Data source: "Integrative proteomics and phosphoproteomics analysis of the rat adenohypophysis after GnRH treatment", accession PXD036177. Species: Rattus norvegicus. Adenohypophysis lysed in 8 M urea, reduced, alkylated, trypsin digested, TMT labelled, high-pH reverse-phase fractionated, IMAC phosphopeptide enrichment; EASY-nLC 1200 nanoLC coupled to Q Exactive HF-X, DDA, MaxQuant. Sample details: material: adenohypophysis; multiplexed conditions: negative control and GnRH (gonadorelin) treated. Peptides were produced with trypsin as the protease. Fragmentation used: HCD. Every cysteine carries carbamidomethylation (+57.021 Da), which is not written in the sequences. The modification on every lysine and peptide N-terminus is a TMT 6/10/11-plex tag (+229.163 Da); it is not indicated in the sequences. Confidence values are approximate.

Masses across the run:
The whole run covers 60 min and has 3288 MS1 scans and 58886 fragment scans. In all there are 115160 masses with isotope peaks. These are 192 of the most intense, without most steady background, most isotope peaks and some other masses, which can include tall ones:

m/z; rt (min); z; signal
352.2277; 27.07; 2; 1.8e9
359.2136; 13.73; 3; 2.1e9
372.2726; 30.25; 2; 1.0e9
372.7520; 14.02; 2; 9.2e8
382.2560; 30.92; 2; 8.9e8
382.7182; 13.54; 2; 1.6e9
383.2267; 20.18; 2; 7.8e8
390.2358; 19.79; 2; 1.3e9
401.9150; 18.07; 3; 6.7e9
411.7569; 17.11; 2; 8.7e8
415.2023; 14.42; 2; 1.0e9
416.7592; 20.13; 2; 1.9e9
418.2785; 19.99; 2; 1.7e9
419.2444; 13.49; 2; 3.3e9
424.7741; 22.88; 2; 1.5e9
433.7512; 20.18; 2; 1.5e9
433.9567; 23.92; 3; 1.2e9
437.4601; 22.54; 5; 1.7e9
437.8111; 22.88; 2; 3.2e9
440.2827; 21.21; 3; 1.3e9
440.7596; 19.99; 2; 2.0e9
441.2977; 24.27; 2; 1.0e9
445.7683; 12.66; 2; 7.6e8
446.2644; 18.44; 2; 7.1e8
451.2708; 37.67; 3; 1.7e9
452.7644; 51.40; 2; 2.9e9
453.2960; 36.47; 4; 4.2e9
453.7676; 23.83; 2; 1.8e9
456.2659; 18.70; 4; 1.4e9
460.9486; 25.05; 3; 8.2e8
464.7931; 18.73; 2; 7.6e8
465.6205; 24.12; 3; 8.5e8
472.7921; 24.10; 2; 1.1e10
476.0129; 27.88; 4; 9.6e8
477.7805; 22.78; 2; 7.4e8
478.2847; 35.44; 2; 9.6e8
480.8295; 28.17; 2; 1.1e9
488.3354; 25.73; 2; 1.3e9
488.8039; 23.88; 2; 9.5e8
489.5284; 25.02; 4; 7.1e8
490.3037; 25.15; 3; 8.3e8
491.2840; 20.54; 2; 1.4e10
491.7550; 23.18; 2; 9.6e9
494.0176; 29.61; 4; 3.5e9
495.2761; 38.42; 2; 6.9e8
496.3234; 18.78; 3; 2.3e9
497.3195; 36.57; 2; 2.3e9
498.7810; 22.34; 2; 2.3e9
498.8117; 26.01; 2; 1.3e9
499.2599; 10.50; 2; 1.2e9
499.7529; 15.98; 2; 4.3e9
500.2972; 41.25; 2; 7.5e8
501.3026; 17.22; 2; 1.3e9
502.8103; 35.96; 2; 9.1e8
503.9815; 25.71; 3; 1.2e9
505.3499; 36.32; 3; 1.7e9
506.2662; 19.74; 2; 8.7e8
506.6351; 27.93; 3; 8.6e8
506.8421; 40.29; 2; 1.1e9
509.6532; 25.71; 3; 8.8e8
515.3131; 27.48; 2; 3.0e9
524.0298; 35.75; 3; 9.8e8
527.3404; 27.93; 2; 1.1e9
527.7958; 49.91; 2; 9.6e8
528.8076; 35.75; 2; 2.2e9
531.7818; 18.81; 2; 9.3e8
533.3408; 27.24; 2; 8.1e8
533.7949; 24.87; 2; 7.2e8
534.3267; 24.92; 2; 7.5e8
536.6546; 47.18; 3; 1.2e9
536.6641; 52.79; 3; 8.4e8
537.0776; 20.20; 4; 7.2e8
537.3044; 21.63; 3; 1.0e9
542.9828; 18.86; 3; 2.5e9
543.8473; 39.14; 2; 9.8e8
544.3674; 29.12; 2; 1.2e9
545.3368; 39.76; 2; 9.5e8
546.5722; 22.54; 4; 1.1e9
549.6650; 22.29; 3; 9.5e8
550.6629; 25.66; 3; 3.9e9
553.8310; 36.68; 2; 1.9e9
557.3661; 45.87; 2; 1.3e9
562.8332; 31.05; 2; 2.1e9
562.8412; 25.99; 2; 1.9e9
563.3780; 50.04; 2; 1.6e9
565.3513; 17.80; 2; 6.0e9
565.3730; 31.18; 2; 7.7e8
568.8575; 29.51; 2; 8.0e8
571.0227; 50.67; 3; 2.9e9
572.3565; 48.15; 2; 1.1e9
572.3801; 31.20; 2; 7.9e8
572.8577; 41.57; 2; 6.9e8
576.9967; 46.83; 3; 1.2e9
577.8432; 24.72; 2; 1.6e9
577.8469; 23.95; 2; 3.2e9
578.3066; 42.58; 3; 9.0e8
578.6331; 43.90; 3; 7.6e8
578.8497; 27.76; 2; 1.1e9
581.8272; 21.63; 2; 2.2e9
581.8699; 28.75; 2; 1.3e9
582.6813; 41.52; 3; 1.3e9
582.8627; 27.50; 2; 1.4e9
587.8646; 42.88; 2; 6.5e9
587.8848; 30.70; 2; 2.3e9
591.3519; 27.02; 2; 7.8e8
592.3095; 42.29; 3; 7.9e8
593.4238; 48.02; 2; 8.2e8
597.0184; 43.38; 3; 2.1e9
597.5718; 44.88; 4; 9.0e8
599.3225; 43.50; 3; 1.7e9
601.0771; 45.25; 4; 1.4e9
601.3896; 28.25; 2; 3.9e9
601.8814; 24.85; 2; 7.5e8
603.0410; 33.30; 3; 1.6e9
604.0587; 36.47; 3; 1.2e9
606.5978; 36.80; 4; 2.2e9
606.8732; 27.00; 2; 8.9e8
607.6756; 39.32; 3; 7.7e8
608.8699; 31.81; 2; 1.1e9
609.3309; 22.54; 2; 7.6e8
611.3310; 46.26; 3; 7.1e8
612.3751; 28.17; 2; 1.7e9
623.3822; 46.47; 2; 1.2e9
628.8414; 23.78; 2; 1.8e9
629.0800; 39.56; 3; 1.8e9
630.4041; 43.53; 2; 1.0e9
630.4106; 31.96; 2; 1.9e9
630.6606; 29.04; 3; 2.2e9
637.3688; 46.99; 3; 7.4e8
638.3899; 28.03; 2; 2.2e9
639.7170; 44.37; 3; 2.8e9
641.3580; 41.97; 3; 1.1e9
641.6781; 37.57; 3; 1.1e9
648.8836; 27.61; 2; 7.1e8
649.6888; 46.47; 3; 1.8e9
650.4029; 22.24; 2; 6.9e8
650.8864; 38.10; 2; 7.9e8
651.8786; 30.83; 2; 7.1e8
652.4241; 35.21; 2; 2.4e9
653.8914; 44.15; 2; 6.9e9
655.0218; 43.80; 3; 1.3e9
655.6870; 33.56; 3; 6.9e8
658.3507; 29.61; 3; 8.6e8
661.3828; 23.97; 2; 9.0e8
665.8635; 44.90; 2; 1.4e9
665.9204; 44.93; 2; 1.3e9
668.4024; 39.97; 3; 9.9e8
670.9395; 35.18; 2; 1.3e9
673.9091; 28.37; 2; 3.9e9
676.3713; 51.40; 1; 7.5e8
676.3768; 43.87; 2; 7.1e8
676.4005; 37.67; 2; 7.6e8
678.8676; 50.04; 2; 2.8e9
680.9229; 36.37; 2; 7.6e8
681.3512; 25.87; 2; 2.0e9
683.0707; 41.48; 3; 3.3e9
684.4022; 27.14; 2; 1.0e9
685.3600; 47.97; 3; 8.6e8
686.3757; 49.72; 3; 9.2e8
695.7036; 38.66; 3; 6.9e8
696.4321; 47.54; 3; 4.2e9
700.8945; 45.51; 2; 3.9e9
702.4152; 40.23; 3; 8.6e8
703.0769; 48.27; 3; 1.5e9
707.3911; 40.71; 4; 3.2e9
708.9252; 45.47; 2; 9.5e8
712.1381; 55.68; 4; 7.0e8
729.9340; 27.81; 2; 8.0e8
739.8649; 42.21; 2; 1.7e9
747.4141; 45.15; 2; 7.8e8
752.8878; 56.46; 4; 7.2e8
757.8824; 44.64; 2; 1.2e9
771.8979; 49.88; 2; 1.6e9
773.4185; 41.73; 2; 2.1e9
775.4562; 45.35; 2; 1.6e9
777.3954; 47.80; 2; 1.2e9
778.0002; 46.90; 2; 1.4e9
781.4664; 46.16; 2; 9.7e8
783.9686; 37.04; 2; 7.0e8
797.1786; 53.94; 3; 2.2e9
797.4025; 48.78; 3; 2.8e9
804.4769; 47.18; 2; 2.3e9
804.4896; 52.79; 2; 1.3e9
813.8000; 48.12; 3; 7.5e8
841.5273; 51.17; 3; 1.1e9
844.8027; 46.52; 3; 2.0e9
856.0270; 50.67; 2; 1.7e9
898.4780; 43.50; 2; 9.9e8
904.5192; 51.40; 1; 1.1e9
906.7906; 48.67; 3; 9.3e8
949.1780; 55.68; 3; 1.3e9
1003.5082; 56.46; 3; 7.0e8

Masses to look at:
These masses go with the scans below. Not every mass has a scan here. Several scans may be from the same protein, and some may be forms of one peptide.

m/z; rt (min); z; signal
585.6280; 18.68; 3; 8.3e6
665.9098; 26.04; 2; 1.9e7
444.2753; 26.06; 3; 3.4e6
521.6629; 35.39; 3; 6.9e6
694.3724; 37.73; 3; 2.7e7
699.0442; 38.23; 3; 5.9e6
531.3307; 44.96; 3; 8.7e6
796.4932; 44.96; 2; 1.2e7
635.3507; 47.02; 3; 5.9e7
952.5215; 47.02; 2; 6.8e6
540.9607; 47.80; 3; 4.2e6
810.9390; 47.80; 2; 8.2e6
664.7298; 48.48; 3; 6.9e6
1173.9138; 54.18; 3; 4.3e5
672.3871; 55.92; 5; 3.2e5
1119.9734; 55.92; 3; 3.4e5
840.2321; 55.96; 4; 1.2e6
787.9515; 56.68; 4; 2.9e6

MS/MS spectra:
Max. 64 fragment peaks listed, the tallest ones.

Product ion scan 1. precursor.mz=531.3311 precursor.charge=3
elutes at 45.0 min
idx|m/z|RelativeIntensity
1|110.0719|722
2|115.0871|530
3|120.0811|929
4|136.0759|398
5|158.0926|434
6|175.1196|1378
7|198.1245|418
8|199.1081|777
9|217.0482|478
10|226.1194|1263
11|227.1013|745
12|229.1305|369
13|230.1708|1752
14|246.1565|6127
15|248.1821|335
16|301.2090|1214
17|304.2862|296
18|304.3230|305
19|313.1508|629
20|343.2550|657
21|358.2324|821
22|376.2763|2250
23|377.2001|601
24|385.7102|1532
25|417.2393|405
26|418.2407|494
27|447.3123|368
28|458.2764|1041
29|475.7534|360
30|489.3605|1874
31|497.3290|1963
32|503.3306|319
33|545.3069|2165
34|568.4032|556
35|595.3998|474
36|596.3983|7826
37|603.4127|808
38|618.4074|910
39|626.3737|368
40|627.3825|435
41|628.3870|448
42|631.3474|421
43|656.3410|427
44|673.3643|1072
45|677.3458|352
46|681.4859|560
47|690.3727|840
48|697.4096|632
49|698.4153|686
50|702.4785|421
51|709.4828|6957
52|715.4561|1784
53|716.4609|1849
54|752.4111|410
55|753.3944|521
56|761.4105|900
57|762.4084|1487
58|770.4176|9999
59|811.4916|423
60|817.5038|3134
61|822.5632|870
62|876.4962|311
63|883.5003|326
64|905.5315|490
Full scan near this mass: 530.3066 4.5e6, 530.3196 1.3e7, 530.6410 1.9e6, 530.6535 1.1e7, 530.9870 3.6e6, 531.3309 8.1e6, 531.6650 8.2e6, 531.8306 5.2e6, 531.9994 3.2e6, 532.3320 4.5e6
Rank 1: APVVLIPQSPVSR - confident
Peak identities: 175.1196 y1+; 458.2764 y4+; 545.3069 y5+; 673.3643 y6+; 770.4176 y7+; 385.7102 y7++; 883.5003 y8+; 301.2090 b1+; 497.3290 b3+; 596.3983 b4+; 709.4828 b5+; 822.5632 b6+; 158.0926 y1-NH3+; 656.3410 y6-NH3+; 752.4111 y7-H2O+; 753.3944 y7-NH3+; 377.2001 y7-NH3++; 568.4032 a4+; 681.4859 a5+; 198.1245 internal-PQ-CO; 226.1194 internal-PQ; 313.1508 internal-PQS; 230.1708 whole tag
Likely co-fragmented peptide: M[+15.9949]IAEAIPELK (3+, m/z 530.32): 376.2763 y1+; 489.3605 y2+; 618.4074 y3+; 690.3727 b4+; 715.4561 y4+; 761.4105 b5+

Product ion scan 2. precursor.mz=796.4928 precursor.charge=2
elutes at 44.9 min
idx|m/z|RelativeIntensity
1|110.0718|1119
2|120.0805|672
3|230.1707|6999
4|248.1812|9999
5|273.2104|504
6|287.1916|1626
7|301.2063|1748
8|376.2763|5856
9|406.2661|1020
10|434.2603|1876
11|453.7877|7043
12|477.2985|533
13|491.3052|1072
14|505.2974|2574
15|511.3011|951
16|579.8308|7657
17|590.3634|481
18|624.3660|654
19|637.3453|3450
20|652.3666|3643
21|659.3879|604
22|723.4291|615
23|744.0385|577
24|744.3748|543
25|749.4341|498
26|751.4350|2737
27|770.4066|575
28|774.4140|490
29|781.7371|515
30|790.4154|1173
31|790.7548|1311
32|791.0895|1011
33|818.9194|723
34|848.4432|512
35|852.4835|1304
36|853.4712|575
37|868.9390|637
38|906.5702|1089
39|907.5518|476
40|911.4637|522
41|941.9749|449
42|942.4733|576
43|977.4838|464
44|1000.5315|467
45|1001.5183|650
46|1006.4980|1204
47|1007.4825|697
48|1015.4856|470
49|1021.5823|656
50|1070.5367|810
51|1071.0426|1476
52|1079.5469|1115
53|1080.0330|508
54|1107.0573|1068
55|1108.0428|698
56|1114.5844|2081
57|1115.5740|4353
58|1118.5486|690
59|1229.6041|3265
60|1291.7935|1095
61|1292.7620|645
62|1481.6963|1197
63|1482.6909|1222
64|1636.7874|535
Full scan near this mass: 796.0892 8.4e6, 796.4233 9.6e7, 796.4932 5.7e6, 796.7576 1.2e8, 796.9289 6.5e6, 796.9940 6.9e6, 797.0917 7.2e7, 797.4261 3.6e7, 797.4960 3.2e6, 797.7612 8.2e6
Rank 1: APVVLIPQSPVSR - possible
Peak identities: 770.4066 y7+; 1291.7935 y12+; 301.2063 b1+; 273.2104 a1+; 230.1707 whole tag

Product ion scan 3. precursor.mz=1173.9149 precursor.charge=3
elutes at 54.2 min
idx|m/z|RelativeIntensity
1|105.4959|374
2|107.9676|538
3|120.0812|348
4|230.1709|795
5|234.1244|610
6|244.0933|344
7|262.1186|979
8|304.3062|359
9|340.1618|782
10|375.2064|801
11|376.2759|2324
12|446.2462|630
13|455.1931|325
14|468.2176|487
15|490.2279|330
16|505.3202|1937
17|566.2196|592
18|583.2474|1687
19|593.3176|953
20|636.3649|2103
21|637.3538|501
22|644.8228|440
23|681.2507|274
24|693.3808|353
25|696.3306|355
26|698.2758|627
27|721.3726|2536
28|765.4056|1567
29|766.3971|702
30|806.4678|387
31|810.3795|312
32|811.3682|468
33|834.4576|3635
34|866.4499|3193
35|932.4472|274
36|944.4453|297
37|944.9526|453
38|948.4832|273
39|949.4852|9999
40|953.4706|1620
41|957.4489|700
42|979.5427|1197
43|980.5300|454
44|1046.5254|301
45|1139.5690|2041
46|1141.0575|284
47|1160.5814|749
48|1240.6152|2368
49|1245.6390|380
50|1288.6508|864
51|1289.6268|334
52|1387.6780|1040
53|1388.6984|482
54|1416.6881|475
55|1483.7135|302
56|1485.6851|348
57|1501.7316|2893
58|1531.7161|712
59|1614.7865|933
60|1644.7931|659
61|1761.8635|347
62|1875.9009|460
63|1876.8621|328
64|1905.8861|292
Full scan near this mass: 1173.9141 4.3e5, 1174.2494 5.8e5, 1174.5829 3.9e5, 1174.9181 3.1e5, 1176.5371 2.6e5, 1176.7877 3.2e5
Rank 1: SEFQIDPNQQDINFINFTCLTEMEK - confident
Peak identities: 376.2759 y1+; 505.3202 y2+; 636.3649 y3+; 765.4056 y4+; 866.4499 y5+; 979.5427 y6+; 1139.5690 y7+; 1240.6152 y8+; 1387.6780 y9+; 1501.7316 y10+; 1614.7865 y11+; 1761.8635 y12+; 1875.9009 y13+; 446.2462 b2+; 593.3176 b3+; 721.3726 b4+; 834.4576 b5+; 949.4852 b6+; 1046.5254 b7+; 1160.5814 b8+; 1288.6508 b9+; 1416.6881 b10+; 1531.7161 b11+; 1644.7931 b12+; 1905.8861 b14+; 1483.7135 y10-H2O+; 932.4472 b6-NH3+; 693.3808 a4+; 806.4678 a5+; 1388.6984 a10+; 234.1244 internal-NF-CO; 244.0933 internal-QD; 262.1186 internal-NF; 340.1618 internal-PNQ; 375.2064 internal-INF; 455.1931 internal-DPNQ; 468.2176 internal-PNQQ; 490.2279 internal-DINF; 583.2474 internal-PNQQD; 696.3306 internal-PNQQDI; 120.0812 imm(F); 230.1709 whole tag

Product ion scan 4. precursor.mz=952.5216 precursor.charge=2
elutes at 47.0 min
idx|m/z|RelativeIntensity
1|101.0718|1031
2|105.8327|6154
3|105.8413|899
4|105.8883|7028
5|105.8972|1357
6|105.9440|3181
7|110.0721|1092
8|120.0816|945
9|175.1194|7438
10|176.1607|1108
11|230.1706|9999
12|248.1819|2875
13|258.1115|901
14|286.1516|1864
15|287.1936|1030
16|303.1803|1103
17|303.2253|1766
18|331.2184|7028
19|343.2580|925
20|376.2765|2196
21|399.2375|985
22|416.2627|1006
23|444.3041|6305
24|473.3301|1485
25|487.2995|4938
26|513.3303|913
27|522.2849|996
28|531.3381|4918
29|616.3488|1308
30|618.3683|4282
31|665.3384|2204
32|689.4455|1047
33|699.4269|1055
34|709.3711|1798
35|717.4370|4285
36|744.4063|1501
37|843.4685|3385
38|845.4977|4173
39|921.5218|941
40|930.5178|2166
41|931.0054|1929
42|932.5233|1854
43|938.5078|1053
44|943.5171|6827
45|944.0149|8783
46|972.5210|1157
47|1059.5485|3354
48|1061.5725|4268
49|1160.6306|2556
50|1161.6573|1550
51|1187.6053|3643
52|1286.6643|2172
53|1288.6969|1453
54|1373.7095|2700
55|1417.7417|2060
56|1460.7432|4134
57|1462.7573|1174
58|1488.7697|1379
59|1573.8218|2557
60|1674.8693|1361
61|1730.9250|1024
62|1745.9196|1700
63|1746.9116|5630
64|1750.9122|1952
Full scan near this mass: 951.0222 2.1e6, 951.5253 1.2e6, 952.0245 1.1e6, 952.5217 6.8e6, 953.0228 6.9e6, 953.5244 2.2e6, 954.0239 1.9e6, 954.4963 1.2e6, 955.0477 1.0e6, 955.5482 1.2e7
Rank 1: TLSSVQSEVQEALQR - confident
Peak identities: 175.1194 y1+; 303.1803 y2+; 416.2627 y3+; 487.2995 y4+; 616.3488 y5+; 744.4063 y6+; 843.4685 y7+; 972.5210 y8+; 1059.5485 y9+; 1187.6053 y10+; 1286.6643 y11+; 1373.7095 y12+; 1460.7432 y13+; 1573.8218 y14+; 331.2184 b1+; 444.3041 b2+; 531.3381 b3+; 618.3683 b4+; 717.4370 b5+; 845.4977 b6+; 932.5233 b7+; 1061.5725 b8+; 1160.6306 b9+; 1288.6969 b10+; 1417.7417 b11+; 1488.7697 b12+; 286.1516 y2-NH3+; 399.2375 y3-NH3+; 513.3303 b3-H2O+; 699.4269 b5-H2O+; 303.2253 a1+; 689.4455 a5+; 943.5171 parent-H2O++; 944.0149 parent-NH3++; 258.1115 internal-QE; 101.0718 imm(Q); 230.1706 whole tag

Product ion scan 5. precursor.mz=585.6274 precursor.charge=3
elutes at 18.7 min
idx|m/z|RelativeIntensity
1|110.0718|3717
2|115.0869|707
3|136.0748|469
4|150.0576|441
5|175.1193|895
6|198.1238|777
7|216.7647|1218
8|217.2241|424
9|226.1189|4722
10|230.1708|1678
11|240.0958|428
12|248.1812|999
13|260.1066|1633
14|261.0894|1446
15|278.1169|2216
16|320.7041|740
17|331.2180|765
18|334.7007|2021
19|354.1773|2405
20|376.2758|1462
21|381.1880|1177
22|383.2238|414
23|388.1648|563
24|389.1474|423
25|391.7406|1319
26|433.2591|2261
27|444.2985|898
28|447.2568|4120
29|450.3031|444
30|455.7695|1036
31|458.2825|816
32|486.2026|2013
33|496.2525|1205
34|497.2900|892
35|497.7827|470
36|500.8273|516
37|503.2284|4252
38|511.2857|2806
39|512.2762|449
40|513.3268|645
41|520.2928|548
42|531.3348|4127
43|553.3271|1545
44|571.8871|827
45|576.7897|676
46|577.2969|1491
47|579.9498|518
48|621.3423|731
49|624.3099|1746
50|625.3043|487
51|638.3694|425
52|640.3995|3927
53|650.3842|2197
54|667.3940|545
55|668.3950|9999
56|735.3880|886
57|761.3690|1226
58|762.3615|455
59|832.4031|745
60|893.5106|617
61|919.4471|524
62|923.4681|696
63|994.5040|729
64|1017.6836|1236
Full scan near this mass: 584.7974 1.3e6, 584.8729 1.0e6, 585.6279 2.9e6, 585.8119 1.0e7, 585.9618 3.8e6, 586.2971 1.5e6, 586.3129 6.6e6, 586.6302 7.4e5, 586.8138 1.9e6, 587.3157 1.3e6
Rank 1: VEYNTSAHQSSFR - confident
Peak identities: 175.1193 y1+; 496.2525 y4+; 624.3099 y5+; 761.3690 y6+; 381.1880 y6++; 832.4031 y7+; 919.4471 y8+; 458.2825 b2+; 621.3423 b3+; 735.3880 b4+; 923.4681 b6+; 994.5040 b7+; 579.9498 parent-NH3+++; 110.0718 imm(H); 136.0748 imm(Y); 230.1708 whole tag

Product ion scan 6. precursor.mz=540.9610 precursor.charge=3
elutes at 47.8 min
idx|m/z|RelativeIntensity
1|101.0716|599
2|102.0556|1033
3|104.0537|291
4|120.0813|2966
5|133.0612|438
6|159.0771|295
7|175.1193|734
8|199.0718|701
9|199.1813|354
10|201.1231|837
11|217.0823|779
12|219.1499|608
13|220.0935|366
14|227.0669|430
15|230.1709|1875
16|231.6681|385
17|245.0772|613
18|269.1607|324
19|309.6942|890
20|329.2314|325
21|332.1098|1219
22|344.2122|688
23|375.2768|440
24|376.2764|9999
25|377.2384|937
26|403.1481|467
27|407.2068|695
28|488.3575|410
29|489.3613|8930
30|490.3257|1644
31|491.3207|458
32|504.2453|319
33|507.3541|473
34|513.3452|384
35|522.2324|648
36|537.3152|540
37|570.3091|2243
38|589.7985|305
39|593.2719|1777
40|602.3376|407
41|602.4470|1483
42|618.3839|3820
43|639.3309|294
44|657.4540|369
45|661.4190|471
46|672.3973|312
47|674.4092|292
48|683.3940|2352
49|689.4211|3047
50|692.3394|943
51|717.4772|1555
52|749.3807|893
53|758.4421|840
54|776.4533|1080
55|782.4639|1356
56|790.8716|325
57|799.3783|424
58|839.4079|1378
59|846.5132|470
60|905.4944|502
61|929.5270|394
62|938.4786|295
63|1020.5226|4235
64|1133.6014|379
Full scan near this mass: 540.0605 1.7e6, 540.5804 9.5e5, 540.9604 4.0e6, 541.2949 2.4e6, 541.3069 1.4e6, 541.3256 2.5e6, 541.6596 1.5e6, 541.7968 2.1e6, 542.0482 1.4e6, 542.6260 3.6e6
Rank 1: NPEIVFVADMTR - confident
Peak identities: 175.1193 y1+; 407.2068 y3+; 522.2324 y4+; 593.2719 y5+; 692.3394 y6+; 839.4079 y7+; 938.4786 y8+; 639.3309 y11++; 344.2122 b1+; 570.3091 b3+; 683.3940 b4+; 782.4639 b5+; 929.5270 b6+; 102.0556 imm(E); 104.0537 imm(M); 120.0813 imm(F); 230.1709 whole tag

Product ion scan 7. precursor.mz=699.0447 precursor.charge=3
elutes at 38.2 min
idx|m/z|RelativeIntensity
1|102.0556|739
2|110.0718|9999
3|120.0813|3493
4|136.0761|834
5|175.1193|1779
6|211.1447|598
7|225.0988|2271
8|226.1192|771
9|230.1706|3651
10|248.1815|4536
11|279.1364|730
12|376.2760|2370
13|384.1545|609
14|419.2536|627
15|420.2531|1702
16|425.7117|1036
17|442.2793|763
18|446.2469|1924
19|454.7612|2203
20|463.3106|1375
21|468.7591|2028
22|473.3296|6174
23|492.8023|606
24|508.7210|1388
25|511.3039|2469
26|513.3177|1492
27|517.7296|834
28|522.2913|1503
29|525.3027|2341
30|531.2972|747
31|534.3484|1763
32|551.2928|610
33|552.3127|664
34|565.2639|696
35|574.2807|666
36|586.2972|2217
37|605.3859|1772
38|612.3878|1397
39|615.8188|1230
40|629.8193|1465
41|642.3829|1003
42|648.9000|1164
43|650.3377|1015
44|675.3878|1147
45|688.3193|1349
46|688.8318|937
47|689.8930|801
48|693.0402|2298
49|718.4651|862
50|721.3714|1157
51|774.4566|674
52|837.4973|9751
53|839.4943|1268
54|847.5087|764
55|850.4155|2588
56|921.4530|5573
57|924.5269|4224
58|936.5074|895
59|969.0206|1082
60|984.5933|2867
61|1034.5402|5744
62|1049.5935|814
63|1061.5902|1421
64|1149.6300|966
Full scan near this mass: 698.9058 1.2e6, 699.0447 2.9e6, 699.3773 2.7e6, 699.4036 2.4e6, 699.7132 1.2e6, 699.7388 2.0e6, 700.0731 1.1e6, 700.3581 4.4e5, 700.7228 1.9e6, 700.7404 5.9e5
Rank 1: no reliable match

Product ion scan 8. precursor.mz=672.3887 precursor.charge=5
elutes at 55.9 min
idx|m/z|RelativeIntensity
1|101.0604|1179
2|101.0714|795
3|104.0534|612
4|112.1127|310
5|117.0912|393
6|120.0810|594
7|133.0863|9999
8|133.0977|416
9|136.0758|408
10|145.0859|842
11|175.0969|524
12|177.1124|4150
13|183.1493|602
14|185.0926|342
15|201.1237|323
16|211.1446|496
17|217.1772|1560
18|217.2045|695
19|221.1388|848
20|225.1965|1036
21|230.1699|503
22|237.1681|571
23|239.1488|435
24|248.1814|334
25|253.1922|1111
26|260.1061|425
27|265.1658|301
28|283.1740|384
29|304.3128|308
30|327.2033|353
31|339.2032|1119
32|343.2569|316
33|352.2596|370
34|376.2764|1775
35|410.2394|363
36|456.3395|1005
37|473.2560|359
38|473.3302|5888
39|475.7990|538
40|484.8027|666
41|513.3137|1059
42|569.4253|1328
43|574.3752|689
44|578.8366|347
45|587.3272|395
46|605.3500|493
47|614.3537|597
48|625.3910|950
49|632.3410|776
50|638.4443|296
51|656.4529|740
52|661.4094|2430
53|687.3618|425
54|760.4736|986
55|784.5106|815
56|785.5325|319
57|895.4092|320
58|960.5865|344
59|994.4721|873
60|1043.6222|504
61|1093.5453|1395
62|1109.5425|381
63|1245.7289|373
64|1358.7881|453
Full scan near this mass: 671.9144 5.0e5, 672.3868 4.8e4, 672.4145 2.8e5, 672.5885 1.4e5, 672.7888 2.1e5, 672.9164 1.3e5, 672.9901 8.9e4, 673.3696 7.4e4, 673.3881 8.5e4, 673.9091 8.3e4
Rank 1: ILLSQTTGMAIPLQASSLDDISLVSTPK - confident
Peak identities: 376.2764 y1+; 473.3302 y2+; 237.1681 y2++; 574.3752 y3+; 661.4094 y4+; 760.4736 y5+; 960.5865 y7+; 343.2569 b1+; 456.3395 b2+; 569.4253 b3+; 656.4529 b4+; 784.5106 b5+; 1043.6222 b8+; 1245.7289 b10+; 1358.7881 b11+; 638.4443 b4-H2O+; 260.1061 internal-GMA; 339.2032 internal-PLQ; 410.2394 internal-PLQA; 101.0714 imm(Q); 104.0534 imm(M); 230.1699 whole tag

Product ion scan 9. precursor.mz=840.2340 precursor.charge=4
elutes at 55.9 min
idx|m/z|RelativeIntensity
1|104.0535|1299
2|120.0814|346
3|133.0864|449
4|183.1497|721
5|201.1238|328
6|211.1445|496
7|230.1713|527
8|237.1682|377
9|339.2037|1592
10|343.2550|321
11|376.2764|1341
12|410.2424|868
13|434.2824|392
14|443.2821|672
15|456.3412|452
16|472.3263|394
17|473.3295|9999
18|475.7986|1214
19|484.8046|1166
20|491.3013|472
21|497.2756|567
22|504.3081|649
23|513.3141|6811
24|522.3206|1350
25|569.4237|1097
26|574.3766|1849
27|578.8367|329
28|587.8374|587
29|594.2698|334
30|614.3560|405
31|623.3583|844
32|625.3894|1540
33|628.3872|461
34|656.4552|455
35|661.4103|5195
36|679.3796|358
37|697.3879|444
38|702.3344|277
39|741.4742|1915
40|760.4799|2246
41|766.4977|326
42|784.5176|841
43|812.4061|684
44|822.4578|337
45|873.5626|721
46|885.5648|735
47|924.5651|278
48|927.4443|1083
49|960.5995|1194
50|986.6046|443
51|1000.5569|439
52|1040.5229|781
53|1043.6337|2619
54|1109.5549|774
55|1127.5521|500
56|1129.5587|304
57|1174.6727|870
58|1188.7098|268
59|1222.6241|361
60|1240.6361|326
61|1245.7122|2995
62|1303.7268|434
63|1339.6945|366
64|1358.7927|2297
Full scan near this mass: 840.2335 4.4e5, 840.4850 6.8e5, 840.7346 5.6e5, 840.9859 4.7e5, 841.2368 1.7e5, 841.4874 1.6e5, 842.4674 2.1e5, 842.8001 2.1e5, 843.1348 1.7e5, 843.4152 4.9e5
Same neutral mass as scan 8, at another charge and at about the same time. The peaks in common include scan 8's b11+, y1+, y2+, y2++, y3+, y4+, y5+ and y7+.
Rank 1: ILLSQTTGMAIPLQASSLDDISLVSTPK - confident
Peak identities: 376.2764 y1+; 473.3295 y2+; 237.1682 y2++; 574.3766 y3+; 661.4103 y4+; 760.4799 y5+; 873.5626 y6+; 960.5995 y7+; 1188.7098 y9+; 1303.7268 y10+; 1000.5569 y17++; 343.2550 b1+; 456.3412 b2+; 569.4237 b3+; 656.4552 b4+; 784.5176 b5+; 885.5648 b6+; 986.6046 b7+; 1043.6337 b8+; 1174.6727 b9+; 1245.7122 b10+; 1358.7927 b11+; 822.4578 y14-H2O++; 766.4977 b5-H2O+; 183.1497 internal-IP-CO; 201.1238 internal-LS; 211.1445 internal-IP; 339.2037 internal-PLQ; 410.2424 internal-PLQA; 497.2756 internal-PLQAS; 104.0535 imm(M); 230.1713 whole tag

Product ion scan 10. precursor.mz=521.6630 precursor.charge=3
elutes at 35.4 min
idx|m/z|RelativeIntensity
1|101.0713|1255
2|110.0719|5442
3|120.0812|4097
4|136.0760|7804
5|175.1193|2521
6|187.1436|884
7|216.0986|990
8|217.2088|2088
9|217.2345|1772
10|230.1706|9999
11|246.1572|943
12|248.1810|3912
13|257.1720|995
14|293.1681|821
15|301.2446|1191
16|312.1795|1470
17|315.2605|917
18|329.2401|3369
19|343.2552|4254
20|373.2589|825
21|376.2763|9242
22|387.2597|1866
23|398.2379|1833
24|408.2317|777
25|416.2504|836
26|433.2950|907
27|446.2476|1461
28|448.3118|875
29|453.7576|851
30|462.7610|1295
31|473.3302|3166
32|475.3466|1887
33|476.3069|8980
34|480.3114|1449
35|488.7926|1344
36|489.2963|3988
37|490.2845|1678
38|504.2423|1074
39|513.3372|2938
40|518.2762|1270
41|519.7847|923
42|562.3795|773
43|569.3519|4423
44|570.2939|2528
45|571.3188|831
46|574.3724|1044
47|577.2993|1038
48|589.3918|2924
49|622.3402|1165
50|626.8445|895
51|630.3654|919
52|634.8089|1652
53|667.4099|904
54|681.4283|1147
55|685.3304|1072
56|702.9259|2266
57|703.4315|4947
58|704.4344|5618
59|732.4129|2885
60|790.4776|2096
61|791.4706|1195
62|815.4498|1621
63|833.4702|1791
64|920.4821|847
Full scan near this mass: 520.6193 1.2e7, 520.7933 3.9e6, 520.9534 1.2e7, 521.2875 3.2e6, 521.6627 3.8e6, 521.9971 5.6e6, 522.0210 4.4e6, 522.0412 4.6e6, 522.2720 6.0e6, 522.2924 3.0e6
Rank 1: WKPMSVK - probable
Peak identities: 376.2763 y1+; 475.3466 y2+; 562.3795 y3+; 790.4776 y5+; 574.3724 y6++; 416.2504 b1+; 387.2597 b2++; 230.1706 whole tag

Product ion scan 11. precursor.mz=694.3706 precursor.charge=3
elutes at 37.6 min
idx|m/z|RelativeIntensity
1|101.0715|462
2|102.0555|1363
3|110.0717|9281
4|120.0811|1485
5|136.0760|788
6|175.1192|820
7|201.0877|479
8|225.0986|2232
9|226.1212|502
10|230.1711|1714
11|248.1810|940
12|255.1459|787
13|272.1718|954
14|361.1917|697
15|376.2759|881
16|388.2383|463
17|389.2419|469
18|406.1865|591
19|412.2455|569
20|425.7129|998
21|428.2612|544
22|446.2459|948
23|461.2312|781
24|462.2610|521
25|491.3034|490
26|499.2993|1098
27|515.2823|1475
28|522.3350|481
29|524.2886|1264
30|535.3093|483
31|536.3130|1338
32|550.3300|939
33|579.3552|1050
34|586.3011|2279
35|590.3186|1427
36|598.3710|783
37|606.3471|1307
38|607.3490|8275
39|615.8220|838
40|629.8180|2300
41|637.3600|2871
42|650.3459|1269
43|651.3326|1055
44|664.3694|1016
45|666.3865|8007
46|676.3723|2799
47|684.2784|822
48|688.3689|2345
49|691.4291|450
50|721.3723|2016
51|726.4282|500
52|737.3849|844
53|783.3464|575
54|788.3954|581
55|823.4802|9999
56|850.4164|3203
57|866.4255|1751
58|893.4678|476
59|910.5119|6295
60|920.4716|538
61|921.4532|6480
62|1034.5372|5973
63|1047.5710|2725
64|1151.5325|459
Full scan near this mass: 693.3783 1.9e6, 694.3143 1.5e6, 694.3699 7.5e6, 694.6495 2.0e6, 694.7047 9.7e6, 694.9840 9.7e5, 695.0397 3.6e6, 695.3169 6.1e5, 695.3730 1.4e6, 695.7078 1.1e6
Rank 1: TDGFAEAIHSPQVAGVPR - confident
Peak identities: 175.1192 y1+; 272.1718 y2+; 428.2612 y4+; 499.2993 y5+; 598.3710 y6+; 726.4282 y7+; 823.4802 y8+; 412.2455 y8++; 910.5119 y9+; 1047.5710 y10+; 524.2886 y10++; 446.2459 b2+; 721.3723 b5+; 850.4164 b6+; 921.4532 b7+; 1034.5372 b8+; 586.3011 b9++; 629.8180 b10++; 255.1459 y2-NH3+; 515.2823 y10-H2O++; 607.3490 y12-H2O++; 688.3689 parent-H2O+++; 201.0877 internal-AE; 225.0986 internal-HS; 226.1212 internal-PQ; 101.0715 imm(Q); 102.0555 imm(E); 110.0717 imm(H); 120.0811 imm(F); 230.1711 whole tag

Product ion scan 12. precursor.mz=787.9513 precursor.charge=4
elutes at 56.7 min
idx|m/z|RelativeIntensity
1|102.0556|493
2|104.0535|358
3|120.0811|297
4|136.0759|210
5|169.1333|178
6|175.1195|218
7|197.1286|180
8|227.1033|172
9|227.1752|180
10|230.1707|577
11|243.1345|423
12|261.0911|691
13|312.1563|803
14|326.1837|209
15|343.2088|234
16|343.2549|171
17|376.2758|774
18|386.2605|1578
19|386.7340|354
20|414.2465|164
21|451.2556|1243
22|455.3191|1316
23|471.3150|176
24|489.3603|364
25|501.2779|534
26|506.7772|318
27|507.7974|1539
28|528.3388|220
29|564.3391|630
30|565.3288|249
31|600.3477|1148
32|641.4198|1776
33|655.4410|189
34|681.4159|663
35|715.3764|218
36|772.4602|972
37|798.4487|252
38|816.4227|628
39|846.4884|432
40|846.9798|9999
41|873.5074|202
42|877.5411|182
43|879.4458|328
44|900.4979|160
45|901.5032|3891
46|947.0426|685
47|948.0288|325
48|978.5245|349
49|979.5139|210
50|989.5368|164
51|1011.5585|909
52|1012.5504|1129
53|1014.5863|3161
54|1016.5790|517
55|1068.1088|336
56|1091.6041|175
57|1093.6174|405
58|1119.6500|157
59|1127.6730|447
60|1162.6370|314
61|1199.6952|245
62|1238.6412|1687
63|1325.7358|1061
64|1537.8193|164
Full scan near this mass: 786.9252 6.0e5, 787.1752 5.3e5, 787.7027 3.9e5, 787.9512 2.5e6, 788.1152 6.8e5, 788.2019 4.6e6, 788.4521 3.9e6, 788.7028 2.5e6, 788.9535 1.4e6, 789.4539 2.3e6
Rank 1: LQGIMELLESIPKPEPVTDVSAPAR - confident
Peak identities: 175.1195 y1+; 343.2088 y3+; 414.2465 y4+; 501.2779 y5+; 600.3477 y6+; 715.3764 y7+; 816.4227 y8+; 1012.5504 y10+; 506.7772 y10++; 1238.6412 y12+; 798.4487 y13++; 846.9798 y14++; 947.0426 y16++; 1011.5585 y17++; 1068.1088 y18++; 343.2549 b1+; 471.3150 b2+; 528.3388 b3+; 641.4198 b4+; 772.4602 b5+; 901.5032 b6+; 1014.5863 b7+; 1127.6730 b8+; 326.1837 y3-NH3+; 1325.7358 b10-H2O+; 873.5074 a6+; 169.1333 internal-PV-CO; 197.1286 internal-PV; 227.1033 internal-PE; 227.1752 internal-LL; 243.1345 internal-EL; 261.0911 internal-ME; 455.3191 internal-PK; 681.4159 internal-PKPE; 877.5411 internal-PKPEPV; 102.0556 imm(E); 104.0535 imm(M); 230.1707 whole tag

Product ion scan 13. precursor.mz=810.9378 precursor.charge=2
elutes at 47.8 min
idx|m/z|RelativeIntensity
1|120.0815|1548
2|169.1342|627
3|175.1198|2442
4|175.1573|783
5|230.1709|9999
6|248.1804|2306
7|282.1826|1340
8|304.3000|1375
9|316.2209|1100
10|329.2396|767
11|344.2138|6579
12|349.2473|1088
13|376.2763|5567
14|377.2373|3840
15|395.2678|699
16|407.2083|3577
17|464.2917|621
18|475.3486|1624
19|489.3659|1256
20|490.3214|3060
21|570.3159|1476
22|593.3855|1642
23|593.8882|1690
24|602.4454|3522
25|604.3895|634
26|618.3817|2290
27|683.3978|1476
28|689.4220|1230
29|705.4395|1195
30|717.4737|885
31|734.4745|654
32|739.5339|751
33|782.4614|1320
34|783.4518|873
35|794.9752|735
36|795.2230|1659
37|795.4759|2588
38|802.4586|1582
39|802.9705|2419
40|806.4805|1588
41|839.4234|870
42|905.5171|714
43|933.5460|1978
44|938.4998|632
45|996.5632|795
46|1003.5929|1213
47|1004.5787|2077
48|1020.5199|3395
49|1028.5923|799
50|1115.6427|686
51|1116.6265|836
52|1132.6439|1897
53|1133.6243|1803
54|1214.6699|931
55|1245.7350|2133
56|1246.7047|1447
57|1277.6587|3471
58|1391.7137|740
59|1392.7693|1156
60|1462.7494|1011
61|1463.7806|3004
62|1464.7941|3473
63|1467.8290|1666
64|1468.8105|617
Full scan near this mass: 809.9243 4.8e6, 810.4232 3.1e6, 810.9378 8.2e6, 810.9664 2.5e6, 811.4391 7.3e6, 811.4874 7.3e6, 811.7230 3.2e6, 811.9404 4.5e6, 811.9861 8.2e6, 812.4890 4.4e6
The same neutral mass as scan 6, in a different charge state and at about the same time. The peaks in common include that scan's b1+, b3+, b4+, b5+, y1+, y3+ and y7+.
Rank 1: NPEIVFVADMTR - confident
Peak identities: 175.1198 y1+; 407.2083 y3+; 839.4234 y7+; 1277.6587 y11+; 344.2138 b1+; 570.3159 b3+; 683.3978 b4+; 782.4614 b5+; 1028.5923 b7+; 1214.6699 b9+; 316.2209 a1+; 120.0815 imm(F); 230.1709 whole tag
Likely co-fragmented peptide: FIQASEDLLK (2+, m/z 811.48): 376.2763 y1+; 490.3214 b2+; 602.4454 y3+; 618.3817 b3+; 689.4220 b4+; 717.4737 y4+; 933.5460 y6+; 1020.5199 b7+; 1132.6439 y8+; 1245.7350 y9+

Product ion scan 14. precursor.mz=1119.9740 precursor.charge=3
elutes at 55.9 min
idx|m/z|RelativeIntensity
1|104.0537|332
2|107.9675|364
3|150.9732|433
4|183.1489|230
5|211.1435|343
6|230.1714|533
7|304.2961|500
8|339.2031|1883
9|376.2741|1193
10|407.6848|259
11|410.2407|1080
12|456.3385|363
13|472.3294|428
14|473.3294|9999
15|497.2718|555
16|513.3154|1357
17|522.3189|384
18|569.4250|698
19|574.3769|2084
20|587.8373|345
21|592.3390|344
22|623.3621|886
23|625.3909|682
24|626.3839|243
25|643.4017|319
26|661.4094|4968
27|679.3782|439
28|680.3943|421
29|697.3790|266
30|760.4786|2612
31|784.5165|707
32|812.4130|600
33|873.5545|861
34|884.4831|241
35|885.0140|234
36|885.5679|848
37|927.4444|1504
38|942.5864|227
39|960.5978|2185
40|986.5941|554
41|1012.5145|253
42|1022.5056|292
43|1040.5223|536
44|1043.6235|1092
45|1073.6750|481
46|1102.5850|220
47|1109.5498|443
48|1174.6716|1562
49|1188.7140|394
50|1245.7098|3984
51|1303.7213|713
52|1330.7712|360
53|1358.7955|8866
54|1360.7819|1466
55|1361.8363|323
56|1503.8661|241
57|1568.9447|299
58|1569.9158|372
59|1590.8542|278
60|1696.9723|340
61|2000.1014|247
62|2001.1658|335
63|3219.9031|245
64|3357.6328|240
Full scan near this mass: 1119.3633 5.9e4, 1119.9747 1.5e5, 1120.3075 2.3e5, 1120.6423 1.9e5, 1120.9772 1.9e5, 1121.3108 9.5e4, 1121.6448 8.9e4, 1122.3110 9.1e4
The same neutral mass as scan 9, in a different charge state and at about the same time. Shared peaks include that scan's y2+, y3+, y4+, y5+, y6+, y7+, y9+ and y10+.
Rank 1: ILLSQTTGMAIPLQASSLDDISLVSTPK - confident
Peak identities: 376.2741 y1+; 473.3294 y2+; 574.3769 y3+; 661.4094 y4+; 760.4786 y5+; 873.5545 y6+; 960.5978 y7+; 1073.6750 y8+; 1188.7140 y9+; 1303.7213 y10+; 1503.8661 y12+; 1590.8542 y13+; 2000.1014 y17+; 456.3385 b2+; 569.4250 b3+; 784.5165 b5+; 885.5679 b6+; 986.5941 b7+; 1043.6235 b8+; 1174.6716 b9+; 1245.7098 b10+; 1358.7955 b11+; 1568.9447 b13+; 1696.9723 b14+; 643.4017 y4-H2O+; 942.5864 y7-H2O+; 183.1489 internal-IP-CO; 211.1435 internal-IP; 339.2031 internal-PLQ; 410.2407 internal-PLQA; 497.2718 internal-PLQAS; 104.0537 imm(M); 230.1714 whole tag

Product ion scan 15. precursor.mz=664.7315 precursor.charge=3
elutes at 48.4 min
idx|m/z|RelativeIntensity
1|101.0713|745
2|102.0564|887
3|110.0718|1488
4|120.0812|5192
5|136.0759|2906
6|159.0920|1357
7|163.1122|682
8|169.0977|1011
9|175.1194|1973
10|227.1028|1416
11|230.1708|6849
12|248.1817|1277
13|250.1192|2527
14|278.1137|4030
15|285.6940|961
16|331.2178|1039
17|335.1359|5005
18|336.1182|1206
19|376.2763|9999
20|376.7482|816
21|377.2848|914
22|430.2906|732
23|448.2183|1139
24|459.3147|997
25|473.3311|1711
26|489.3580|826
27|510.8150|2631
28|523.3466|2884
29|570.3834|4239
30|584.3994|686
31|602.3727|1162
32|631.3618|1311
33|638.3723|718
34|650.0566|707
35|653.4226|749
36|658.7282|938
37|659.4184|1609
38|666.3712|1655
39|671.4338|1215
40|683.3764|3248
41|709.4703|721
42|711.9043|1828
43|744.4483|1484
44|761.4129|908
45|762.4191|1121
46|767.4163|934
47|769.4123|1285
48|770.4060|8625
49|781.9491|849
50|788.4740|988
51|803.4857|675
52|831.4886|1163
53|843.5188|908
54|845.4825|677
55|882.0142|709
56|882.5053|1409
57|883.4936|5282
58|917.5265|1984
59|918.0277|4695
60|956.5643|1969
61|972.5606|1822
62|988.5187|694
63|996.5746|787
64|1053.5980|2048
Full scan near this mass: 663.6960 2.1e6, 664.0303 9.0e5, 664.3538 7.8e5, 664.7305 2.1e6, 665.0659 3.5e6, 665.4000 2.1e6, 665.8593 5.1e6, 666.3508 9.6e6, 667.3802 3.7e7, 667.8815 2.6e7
Rank 1: TVNSIVEFFRPPK - confident
Peak identities: 376.2763 y1+; 473.3311 y2+; 570.3834 y3+; 285.6940 y3++; 510.8150 y6++; 781.9491 y11++; 831.4886 y12++; 331.2178 b1+; 430.2906 b2+; 631.3618 b4+; 744.4483 b5+; 843.5188 b6+; 972.5606 b7+; 711.9043 b10++; 658.7282 parent-H2O+++; 102.0564 imm(E); 120.0812 imm(F); 230.1708 whole tag

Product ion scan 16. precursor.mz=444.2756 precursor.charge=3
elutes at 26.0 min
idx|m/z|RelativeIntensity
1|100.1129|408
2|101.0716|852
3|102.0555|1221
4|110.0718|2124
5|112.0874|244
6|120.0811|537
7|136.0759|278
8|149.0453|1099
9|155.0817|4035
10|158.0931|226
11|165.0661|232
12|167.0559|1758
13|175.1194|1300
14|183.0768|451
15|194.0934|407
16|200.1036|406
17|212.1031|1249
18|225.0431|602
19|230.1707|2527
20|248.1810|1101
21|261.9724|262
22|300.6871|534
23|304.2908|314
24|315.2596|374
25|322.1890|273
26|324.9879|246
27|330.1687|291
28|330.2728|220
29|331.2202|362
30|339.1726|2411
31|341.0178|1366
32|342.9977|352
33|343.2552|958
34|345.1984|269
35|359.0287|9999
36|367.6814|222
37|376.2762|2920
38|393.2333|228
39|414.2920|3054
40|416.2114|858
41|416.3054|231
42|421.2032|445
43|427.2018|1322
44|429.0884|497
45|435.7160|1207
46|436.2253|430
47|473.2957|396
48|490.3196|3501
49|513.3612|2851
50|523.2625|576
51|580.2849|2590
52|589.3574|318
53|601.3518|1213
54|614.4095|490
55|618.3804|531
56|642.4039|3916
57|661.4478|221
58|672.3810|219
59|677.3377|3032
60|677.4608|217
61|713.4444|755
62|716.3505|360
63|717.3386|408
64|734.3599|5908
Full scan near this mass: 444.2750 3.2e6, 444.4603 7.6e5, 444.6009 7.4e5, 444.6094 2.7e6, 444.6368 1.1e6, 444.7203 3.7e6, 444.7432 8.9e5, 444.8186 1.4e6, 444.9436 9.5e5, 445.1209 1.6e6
Rank 1: IAVEAQNK - confident
Peak identities: 376.2762 y1+; 490.3196 y2+; 618.3804 y3+; 343.2552 b1+; 414.2920 b2+; 513.3612 b3+; 642.4039 b4+; 713.4444 b5+; 473.2957 y2-NH3+; 601.3518 y3-NH3+; 315.2596 a1+; 614.4095 a4+; 101.0716 imm(Q); 102.0555 imm(E); 230.1707 whole tag

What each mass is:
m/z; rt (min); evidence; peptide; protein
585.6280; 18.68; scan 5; VEYNTSAHQSSFR; Vps13a
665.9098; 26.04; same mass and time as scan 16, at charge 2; IAVEAQNK; Tpr
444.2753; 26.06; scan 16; IAVEAQNK; Tpr
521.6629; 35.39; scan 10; WKPMSVK; Vps13a
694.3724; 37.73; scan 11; TDGFAEAIHSPQVAGVPR; Tpr
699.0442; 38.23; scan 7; no label; -
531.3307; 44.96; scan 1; APVVLIPQSPVSR; Vps13a
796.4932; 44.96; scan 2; APVVLIPQSPVSR (uncertain); Vps13a, if the peptide is right
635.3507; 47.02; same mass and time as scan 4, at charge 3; TLSSVQSEVQEALQR; Tpr
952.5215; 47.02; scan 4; TLSSVQSEVQEALQR; Tpr
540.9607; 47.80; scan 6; NPEIVFVADMTR; Vps13a
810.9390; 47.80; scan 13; NPEIVFVADMTR; Vps13a
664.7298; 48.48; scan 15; TVNSIVEFFRPPK; Vps13a
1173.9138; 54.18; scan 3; SEFQIDPNQQDINFINFTCLTEMEK; Vps13a
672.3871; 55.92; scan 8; ILLSQTTGMAIPLQASSLDDISLVSTPK; Tpr
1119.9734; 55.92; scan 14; ILLSQTTGMAIPLQASSLDDISLVSTPK; Tpr
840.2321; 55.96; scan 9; ILLSQTTGMAIPLQASSLDDISLVSTPK; Tpr
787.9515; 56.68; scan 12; LQGIMELLESIPKPEPVTDVSAPAR; Vps13a

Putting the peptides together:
- Scans 1, 3, 5, 6, 10, 12, 13 and 15: 7 peptides of Vacuolar protein sorting 13 homolog A (Vps13a, A0A8I5ZVN0). These scans cover residues 595-607, 780-804, 1211-1223, 1553-1564, 2160-2184, 2981-2987 and 3047-3059 of its 3456 residues. Scan 2 may belong here too.
- Scans 4, 8, 9, 11, 14 and 16: 4 peptides of Nucleoprotein TPR (Tpr, F1MA98). These scans cover residues 616-643, 1039-1053, 1074-1081 and 2143-2160 of its 2360 residues.